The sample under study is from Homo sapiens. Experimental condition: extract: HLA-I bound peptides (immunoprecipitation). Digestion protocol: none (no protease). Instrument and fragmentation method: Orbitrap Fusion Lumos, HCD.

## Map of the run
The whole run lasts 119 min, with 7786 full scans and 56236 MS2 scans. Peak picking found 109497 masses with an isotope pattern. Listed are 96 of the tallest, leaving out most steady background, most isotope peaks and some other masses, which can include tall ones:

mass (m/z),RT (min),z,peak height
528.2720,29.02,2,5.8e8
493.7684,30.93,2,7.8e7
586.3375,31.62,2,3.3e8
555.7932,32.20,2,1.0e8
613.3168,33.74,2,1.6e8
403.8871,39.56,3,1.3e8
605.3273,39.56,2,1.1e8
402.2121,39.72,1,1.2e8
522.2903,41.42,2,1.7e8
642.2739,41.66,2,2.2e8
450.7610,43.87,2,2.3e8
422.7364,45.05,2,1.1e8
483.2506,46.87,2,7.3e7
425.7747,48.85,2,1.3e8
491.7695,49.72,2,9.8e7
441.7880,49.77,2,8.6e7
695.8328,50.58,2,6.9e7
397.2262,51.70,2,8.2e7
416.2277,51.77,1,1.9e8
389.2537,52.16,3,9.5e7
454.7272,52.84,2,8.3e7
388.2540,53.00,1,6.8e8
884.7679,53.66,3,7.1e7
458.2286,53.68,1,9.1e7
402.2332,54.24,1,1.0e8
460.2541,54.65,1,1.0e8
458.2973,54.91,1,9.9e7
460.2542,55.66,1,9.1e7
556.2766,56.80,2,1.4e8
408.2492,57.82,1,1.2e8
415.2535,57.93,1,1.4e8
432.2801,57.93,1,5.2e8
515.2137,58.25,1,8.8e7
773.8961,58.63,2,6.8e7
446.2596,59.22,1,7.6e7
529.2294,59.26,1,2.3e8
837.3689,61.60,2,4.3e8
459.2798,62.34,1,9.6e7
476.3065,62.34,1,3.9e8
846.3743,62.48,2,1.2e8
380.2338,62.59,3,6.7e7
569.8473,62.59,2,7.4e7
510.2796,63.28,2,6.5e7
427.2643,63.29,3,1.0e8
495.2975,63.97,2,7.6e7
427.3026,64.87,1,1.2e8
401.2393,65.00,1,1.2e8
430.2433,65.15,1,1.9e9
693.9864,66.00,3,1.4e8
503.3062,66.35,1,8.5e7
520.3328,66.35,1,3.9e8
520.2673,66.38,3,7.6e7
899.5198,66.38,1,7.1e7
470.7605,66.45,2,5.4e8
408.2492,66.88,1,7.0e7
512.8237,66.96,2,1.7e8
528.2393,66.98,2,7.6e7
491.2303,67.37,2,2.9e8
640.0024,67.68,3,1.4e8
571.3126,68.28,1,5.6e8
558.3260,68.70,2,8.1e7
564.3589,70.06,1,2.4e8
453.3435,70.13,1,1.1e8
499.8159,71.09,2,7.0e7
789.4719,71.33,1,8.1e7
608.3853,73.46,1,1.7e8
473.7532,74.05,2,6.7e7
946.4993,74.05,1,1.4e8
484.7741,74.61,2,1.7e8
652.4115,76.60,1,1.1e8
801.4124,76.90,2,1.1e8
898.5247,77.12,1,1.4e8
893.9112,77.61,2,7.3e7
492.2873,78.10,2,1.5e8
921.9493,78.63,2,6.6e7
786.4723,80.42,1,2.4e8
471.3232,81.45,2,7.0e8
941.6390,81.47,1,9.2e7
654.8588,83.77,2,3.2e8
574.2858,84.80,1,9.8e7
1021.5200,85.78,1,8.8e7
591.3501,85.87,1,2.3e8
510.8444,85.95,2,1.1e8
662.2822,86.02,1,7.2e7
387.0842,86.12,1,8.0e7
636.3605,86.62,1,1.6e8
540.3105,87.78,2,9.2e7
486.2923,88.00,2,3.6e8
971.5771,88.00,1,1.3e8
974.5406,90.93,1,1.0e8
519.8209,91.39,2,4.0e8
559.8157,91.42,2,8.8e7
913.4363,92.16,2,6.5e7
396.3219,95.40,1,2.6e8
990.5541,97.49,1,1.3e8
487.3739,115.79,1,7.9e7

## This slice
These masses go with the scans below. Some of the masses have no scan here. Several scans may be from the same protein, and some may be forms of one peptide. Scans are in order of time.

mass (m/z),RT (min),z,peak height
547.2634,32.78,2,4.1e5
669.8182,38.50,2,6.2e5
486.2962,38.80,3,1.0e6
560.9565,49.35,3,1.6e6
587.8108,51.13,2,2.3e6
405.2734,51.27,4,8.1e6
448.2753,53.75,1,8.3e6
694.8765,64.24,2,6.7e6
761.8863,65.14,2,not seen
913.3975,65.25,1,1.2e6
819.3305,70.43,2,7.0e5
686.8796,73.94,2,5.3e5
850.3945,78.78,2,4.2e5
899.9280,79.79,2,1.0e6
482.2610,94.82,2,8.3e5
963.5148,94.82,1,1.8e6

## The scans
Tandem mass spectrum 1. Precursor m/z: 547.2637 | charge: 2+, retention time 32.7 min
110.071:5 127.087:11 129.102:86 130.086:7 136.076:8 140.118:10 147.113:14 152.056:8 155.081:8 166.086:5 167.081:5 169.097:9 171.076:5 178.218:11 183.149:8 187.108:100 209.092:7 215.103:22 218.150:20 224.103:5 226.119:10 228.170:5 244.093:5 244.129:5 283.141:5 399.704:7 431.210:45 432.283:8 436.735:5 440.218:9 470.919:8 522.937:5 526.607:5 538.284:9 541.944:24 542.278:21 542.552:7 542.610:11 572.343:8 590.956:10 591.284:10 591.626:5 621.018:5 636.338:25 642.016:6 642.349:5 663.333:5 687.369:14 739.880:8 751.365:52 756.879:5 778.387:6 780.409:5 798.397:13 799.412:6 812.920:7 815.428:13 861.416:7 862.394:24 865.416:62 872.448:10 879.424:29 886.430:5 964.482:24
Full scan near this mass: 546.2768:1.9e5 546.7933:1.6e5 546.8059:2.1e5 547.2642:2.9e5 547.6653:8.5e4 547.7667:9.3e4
Annotation: a2 187.108, y1-H2O 129.102, y7 751.365, y8-H2O++ 431.210, y8 879.424, y6 636.338, y8-NH3 862.394, b2 215.103, y2 218.150, y1 147.113, y7-CH4SO 687.369, y8-CH4SO 815.428, y8++ 440.218, y4 432.283, y6-CH4SO 572.343, y8-H2O 861.416, y1-NH3 130.086
ID: DVQDGM[+15.9949]TIAK
Confidence: 0.99
From: Aldehyde dehydrogenase, mitochondrial (ALDH2, P05091)

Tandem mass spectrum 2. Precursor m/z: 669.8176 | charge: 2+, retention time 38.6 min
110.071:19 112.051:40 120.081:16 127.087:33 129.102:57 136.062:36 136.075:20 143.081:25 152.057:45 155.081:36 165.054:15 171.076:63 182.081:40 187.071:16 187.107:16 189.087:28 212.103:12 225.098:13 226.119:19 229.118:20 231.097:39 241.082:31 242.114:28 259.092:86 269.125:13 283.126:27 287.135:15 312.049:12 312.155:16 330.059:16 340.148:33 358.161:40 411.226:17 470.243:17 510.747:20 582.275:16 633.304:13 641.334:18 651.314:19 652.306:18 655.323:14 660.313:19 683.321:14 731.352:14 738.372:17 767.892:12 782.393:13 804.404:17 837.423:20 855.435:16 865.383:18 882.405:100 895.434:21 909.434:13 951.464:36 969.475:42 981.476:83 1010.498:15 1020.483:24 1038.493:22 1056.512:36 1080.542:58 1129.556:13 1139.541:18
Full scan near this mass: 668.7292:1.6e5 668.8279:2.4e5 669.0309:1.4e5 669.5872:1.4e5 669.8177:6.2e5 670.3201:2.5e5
Annotation: y8 882.405, b2 259.092, y9 981.476, int(ST-H2O) 171.076, y10 1080.542, b9 969.475, y1 182.081, b3 358.161, a2 231.097, b10 1056.512, b9-H2O 951.464, b3-H2O 340.148, b2-H2O 241.082, int(ST) 189.087, y2 283.126, b10-H2O 1038.493, int(EV) 229.118, b8-H2O 837.423, Y immonium 136.075, y8-NH3 865.383, b11-H2O 1139.541, b8 855.435
ID: EEVVGRANNSTY
Confidence: 0.99
From: Aldehyde dehydrogenase, mitochondrial (ALDH2, P05091)

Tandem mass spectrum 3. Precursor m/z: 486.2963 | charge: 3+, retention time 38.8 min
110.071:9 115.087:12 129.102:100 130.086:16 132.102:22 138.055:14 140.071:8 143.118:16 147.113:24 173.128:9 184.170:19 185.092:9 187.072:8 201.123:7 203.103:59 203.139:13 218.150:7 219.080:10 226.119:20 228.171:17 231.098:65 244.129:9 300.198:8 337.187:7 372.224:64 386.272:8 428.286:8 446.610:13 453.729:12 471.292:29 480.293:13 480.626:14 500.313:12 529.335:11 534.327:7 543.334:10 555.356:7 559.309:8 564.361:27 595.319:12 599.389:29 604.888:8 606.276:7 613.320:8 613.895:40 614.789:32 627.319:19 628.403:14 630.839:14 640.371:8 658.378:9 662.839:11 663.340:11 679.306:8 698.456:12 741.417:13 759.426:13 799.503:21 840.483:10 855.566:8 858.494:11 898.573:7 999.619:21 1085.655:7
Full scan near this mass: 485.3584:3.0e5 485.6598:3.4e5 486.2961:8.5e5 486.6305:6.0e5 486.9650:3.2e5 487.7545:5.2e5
Annotation: y1-H2O 129.102, b2 231.098, y3 372.224, a2 203.103, y11++ 613.895, y5 599.389, y4 471.292, y10++ 564.361, y1 147.113, y9 999.619, y7 799.503, int(PQ) 226.119, int(VK) 228.171, y1-NH3 130.086, precursor-H2O+++ 13C 480.626, b7-H2O 741.417, b7 759.426, precursor-H2O+++ 480.293, y9++ 500.313, y6 698.456, b8 858.494, b8-H2O 840.483, b10++ 543.334, b6 658.378, int(TV-CO) 173.128, y11-H2O++ 604.888, b5 559.309, b6-H2O 640.371, int(VKTV) 428.286, y5++ 300.198, int(TV) 201.123, b10-H2O++ 534.327, b10 1085.655, y8 898.573, y10-H2O++ 555.356
ID: TEVKTVTVKVPQK
Confidence: 0.99
From: Aldehyde dehydrogenase, mitochondrial (ALDH2, P05091)

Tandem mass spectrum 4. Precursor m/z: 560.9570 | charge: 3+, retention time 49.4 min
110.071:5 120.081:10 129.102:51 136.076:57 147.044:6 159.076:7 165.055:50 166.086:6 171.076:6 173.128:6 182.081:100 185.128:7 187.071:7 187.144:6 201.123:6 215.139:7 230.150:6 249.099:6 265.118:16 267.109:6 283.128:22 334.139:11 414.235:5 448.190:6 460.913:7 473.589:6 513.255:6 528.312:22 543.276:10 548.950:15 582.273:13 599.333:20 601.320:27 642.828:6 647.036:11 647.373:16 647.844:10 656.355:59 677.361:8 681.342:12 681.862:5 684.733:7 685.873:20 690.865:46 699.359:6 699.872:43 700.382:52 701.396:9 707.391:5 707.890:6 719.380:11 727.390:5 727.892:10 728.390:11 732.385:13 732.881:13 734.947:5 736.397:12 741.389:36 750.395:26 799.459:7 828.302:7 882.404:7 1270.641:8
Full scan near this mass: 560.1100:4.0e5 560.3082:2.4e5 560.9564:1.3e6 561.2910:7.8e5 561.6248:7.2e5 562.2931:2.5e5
Compared with scan 2, the neutral mass is about 342.23 Da heavier. Recurring here: that scan's y1, y2 and y8. Moved by the same mass: that scan's b2 to 601.320 (b5 here), b3 to 700.382 (b6 here).
Annotation: y1 182.081, b12++ 656.355, Y immonium 136.076, b6 700.382, b13-H2O++ 690.865, b13++ 699.872, b14-H2O++ 741.389, b5 601.320, b14++ 750.395, y2 283.128, b11++ 599.333, y2-H2O 265.118, b12-NH3++ 647.844, y8 882.404, int(TI) 215.139, b7 799.459, int(TI-CO) 187.144, b2 230.150
ID: KTIEEVVGRANNSTY
Confidence: 0.99
From: Aldehyde dehydrogenase, mitochondrial (ALDH2, P05091)

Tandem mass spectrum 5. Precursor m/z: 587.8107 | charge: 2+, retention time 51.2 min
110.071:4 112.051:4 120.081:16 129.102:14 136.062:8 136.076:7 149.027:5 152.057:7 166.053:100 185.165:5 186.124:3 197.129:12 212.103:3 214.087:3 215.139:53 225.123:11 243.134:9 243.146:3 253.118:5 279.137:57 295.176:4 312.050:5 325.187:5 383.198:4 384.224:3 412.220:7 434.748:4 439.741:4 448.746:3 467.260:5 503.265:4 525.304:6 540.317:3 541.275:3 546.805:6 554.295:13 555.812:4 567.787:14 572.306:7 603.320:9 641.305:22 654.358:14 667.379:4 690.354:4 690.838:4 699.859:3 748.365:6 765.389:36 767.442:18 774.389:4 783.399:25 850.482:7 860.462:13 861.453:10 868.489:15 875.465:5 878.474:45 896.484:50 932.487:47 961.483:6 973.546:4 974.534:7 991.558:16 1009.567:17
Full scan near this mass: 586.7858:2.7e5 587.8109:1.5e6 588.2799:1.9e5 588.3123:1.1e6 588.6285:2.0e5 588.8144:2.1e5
Annotation: y1 166.053, y2 279.137, a2 215.139, b9 896.484, y9 932.487, b9-H2O 878.474, b8-H2O 765.389, b8 783.399, b10 1009.567, b10-H2O 991.558, a9 868.489, b6-H2O 554.295, b2-H2O 225.123, b2 243.134, y5 603.320, int(SPNI) 412.220, b6 572.306, int(PNI) 325.187, y8 875.465, b5-H2O 467.260, b8-H2O++ 383.198, b9-H2O++ 439.741, precursor-CH4SO++ 555.812, y6 690.354, b9++ 448.746, int(GGK) 243.146, int(PN) 212.103, int(GK) 186.124
ID: ELGGKSPNIIM[+15.9949]
Confidence: 0.99
From: Aldehyde dehydrogenase, mitochondrial (ALDH2, P05091)

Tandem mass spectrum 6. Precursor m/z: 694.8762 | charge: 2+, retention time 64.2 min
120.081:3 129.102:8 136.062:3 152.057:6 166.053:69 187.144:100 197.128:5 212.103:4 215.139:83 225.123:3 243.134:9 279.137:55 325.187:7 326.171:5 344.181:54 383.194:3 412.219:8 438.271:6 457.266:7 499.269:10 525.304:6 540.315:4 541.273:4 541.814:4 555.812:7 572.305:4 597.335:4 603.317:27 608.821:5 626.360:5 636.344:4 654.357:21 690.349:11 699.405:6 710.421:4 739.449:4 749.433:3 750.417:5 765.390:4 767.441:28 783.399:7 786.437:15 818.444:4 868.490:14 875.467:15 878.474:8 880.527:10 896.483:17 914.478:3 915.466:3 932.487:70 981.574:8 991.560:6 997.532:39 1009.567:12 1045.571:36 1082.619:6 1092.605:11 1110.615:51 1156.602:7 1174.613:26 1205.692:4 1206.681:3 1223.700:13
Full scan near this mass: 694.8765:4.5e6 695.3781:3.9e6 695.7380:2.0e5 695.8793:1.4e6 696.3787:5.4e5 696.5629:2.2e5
Relative to scan 5, this peptide measures about 214.13 Da heavier. Recurring here: that scan's y1, y2, y5, y6, y8 and y9. Shifted by that mass, divided by the ion's charge: scan 5's b2 to 457.266 (b4 here), b6 to 786.437 (b8 here), b8 to 997.532 (b10 here), b9 to 1110.615 (b11 here), b9++ to 555.812 (b11++ here).
Annotation: a2 187.144, b2 215.139, y9 932.487, y1 166.053, y2 279.137, b3 344.181, b11 1110.615, b10 997.532, y10 1045.571, y5 603.317, y11 1174.613, y8 875.467, b8 786.437, y9-CH4SO 868.490, b12 1223.700, b11-H2O 1092.605, y6 690.349, b10++ 499.269, int(LE) 243.134, int(SPNI) 412.219, y10-CH4SO 981.574, b4 457.266, int(PNI) 325.187, b11++ 555.812, y11-H2O 1156.602, a11 1082.619, b7 699.405, int(PNII) 438.271, b2-H2O 197.128, b3-H2O 326.171, y7 818.444, b12-H2O 1205.692, int(PN) 212.103, y9-NH3 915.466, b12-NH3 1206.681, y9-H2O 914.478, int(LE-H2O) 225.123
ID: TLELGGKSPNIIM[+15.9949]
Confidence: 0.99
From: Aldehyde dehydrogenase, mitochondrial (ALDH2, P05091)

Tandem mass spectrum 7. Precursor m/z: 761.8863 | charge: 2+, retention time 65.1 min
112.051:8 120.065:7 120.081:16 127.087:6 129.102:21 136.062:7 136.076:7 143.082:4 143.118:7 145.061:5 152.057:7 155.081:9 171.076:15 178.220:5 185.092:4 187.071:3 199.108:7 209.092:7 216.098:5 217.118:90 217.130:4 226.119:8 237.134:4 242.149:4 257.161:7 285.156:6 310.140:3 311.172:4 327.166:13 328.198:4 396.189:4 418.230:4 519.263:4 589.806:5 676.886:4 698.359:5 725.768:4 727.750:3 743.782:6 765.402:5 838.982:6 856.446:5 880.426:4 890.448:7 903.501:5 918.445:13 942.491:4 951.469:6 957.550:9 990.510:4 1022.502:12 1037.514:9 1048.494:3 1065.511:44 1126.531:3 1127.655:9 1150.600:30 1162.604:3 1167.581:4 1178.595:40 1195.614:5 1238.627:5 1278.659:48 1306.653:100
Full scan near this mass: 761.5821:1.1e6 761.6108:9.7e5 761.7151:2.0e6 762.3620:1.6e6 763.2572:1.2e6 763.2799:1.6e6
Annotation: b13 1306.653, y2 217.118, a13 1278.659, b11 1065.511, b12 1178.595, a12 1150.600, F immonium 120.081, b10 918.445, y3-H2O 327.166, a11 1037.514, int(QP) 226.119, a10 890.448, a4 257.161, Y immonium 136.076, y2-H2O 199.108, y1 120.065, b4 285.156, y11 1238.627, b12++ 589.806, b8 698.359, int(IQ) 242.149, y10 1167.581, int(AA) 143.082, b11-NH3 1048.494, int(AD) 187.071
ID: GGGIAADRGYFIQPT
Confidence: 0.98
From: Aldehyde dehydrogenase, mitochondrial (ALDH2, P05091)

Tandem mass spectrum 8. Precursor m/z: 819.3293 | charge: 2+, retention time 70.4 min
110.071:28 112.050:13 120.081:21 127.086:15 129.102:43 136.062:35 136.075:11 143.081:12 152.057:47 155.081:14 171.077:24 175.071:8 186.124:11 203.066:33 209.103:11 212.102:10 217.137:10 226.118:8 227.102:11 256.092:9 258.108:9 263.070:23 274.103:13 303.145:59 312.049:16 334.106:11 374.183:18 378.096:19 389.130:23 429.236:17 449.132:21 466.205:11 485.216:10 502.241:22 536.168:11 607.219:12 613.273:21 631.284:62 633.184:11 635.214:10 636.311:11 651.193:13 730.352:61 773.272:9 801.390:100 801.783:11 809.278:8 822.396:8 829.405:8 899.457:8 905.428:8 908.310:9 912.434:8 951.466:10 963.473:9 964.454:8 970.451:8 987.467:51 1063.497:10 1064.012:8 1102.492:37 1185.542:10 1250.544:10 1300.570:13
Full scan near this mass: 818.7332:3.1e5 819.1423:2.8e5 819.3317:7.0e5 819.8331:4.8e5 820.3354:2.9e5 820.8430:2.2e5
Annotation: y7 801.390, y5 631.284, y6 730.352, y2 303.145, y8 987.467, y9 1102.492, b2 203.066, H immonium 110.071, int(DM[+15.9949]) 263.070, b4 389.130, y4 502.241, F immonium 120.081, int(DADM[+15.9949]) 449.132, y5-H2O 613.273, int(DM[+15.9949]D) 378.096, y3 374.183, b3 274.103, b6 651.193, b6-H2O 633.184, int(ADM[+15.9949]) 334.106, b5 536.168, int(AH) 209.103, int(EQAH) 466.205, y4-NH3 485.216, b7-CH4SO 773.272, b8 908.310, b3-H2O 256.092, int(EQ) 258.108, y8-NH3 970.451, a2 175.071
ID: SDADM[+15.9949]DWAVEQAHF
Confidence: 0.99
From: Aldehyde dehydrogenase, mitochondrial (ALDH2, P05091)

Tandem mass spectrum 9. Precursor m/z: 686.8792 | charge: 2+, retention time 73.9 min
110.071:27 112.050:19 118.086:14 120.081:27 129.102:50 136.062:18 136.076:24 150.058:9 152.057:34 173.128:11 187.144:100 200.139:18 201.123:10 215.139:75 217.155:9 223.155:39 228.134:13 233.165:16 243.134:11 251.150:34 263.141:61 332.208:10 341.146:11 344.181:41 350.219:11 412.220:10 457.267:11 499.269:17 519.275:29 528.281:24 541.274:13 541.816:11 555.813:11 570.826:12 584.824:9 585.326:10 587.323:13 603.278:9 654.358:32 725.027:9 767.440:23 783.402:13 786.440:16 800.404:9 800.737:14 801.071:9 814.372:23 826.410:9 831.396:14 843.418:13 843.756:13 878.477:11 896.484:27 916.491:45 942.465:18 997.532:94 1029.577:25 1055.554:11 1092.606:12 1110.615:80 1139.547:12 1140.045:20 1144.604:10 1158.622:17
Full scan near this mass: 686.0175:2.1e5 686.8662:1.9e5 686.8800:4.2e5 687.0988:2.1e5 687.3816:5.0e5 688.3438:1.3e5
Relative to scan 6, the neutral mass is about 15.99 Da lighter. Recurring here: that scan's b2, b3, b4, b8, b10, b10++, b11 and b11++. Shifted by that mass: that scan's y1 to 150.058, y2 to 263.141, y5 to 587.323, y9 to 916.491, y10 to 1029.577.
Annotation: a2 187.144, b10 997.532, b11 1110.615, b2 215.139, y2 263.141, y9 916.491, b3 344.181, y10 1029.577, int(NI-CO) 200.139, y11 1158.622, b10++ 499.269, b8 786.440, int(NI) 228.134, y5 587.323, b11-H2O 1092.606, b4 457.267, b11++ 555.813, int(LE) 243.134, int(SPNI) 412.220, y1 150.058
ID: TLELGGKSPNIIM
Confidence: 0.99
From: Aldehyde dehydrogenase, mitochondrial (ALDH2, P05091)

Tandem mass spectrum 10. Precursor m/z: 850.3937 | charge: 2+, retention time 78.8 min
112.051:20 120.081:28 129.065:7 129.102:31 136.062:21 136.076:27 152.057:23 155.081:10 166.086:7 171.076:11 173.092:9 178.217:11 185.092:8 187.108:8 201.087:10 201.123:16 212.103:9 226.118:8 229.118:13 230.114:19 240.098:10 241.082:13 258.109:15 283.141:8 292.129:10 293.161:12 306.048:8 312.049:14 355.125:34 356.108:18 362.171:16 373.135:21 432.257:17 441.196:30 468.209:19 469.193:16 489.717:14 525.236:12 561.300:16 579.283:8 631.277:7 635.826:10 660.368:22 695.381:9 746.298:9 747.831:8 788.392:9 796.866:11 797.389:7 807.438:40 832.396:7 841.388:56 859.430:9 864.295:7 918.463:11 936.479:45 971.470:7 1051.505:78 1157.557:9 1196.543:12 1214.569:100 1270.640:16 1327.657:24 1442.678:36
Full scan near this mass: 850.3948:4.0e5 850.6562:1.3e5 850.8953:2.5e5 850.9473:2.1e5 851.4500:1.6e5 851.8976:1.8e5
Annotation: y10 1214.569, y9 1051.505, precursor-H2O++ 841.388, y8 936.479, y7 807.438, y12 1442.678, b3-H2O 355.125, F immonium 120.081, Y immonium 136.076, y11 1327.657, y6 660.368, b3 373.135, a2 230.114, b4-H2O 468.209, b3-NH3 356.108, y4 432.257, y5 561.300, int(DI-CO) 201.123, b4-NH3 469.193, b2 258.109, b2-NH3 241.082, int(DI) 229.118, y8-H2O 918.463, b13-H2O++ 796.866, b2-H2O 240.098, b6-H2O 746.298, int(SV) 187.108, b5-H2O 631.277
ID: QEDIYDEFVERSVA
Confidence: 0.99
From: Aldehyde dehydrogenase, mitochondrial (ALDH2, P05091)

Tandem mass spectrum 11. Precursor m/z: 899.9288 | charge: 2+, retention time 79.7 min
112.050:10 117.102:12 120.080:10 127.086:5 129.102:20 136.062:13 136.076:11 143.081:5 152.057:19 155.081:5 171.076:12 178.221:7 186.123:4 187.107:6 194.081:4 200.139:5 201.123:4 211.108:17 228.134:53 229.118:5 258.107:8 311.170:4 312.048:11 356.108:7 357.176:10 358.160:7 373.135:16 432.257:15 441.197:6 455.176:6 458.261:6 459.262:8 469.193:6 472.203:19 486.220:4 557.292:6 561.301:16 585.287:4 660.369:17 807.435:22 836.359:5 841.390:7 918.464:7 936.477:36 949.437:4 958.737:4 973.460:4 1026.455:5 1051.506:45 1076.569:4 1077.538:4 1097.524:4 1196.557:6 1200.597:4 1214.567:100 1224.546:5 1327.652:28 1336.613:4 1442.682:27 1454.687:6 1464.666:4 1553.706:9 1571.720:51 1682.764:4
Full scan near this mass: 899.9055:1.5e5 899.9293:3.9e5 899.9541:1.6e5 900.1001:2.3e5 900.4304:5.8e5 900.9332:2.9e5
Relative to scan 10, the neutral mass is about 99.07 Da heavier. Shared peaks include that scan's y5, y6, y7, y8, y9, y10, y11 and y12. Shifted by that mass: scan 10's b2 to 357.176 (b3 here), b3 to 472.203 (b4 here).
Annotation: y10 1214.567, b2 228.134, y13 1571.720, y9 1051.506, y8 936.477, y11 1327.652, y12 1442.682, y7 807.435, b4 472.203, b2-NH3 211.108, y6 660.369, int(QED) 373.135, y5 561.301, y4 432.257, Y immonium 136.076, F immonium 120.080, b3 357.176, y13-H2O 1553.706, int(QE) 258.107, y8-H2O 918.464, int(EDI) 358.160, y14-H2O++ 841.390, b4-NH3 455.176, a5 557.292, int(SV) 187.107, y10-H2O 1196.557, a2 200.139, int(DI) 229.118, b5 585.287, int(DI-CO) 201.123, int(QEDI) 486.220, y14-NH3 1682.764
ID: VQEDIYDEFVERSVA
Confidence: 0.99
From: Aldehyde dehydrogenase, mitochondrial (ALDH2, P05091)

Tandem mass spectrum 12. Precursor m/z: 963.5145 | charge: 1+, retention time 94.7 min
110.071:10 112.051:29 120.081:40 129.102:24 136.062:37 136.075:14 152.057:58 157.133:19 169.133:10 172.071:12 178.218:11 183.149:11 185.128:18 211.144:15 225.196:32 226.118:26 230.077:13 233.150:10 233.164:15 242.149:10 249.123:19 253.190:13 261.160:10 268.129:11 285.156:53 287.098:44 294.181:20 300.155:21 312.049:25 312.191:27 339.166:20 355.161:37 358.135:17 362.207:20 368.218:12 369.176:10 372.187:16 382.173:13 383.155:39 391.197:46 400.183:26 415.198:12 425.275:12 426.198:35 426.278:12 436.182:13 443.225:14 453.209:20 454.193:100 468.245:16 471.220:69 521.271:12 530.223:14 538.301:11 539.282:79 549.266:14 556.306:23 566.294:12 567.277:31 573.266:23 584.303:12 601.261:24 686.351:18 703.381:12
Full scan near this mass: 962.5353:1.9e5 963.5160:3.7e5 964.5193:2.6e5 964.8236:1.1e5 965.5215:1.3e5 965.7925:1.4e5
Annotation: b5-NH3 454.193, b5 471.220, int(NGL) 285.156, int(DNG) 287.098, F immonium 120.081, b6-NH3 567.277, int(LDNG) 400.183, a6 556.306, b3 300.155, b5-H2O 453.209, y3-H2O 362.207, a2 157.133, b2 185.128, a5 443.225, b6 584.303, b6-H2O 566.294, y2 233.150
ID: ALDNGLFTL
Confidence: 0.98
From: Protein FRG1 (FRG1, Q14331)

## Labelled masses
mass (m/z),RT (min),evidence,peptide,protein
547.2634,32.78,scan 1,DVQDGM[+15.9949]TIAK,ALDH2
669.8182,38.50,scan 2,EEVVGRANNSTY,ALDH2
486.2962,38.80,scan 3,TEVKTVTVKVPQK,ALDH2
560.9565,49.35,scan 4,KTIEEVVGRANNSTY,ALDH2
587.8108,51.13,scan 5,ELGGKSPNIIM[+15.9949],ALDH2
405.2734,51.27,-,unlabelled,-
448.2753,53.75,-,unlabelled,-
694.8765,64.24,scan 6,TLELGGKSPNIIM[+15.9949],ALDH2
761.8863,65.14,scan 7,GGGIAADRGYFIQPT,ALDH2
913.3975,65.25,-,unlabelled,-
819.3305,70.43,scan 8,SDADM[+15.9949]DWAVEQAHF,ALDH2
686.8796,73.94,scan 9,TLELGGKSPNIIM,ALDH2
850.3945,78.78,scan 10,QEDIYDEFVERSVA,ALDH2
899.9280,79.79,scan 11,VQEDIYDEFVERSVA,ALDH2
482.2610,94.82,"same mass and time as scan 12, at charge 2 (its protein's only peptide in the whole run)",ALDNGLFTL,FRG1 (rests on one peptide)
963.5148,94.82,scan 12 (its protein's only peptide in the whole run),ALDNGLFTL,FRG1 (rests on one peptide)

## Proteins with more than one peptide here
- Scans 1, 2, 3, 4, 5, 6, 7, 8, 9, 10 and 11: 10 peptides of Aldehyde dehydrogenase, mitochondrial (ALDH2, P05091). These scans cover residues 283-309, 327-341, 387-401, 405-414, 428-442 and 503-515 of its 517 residues.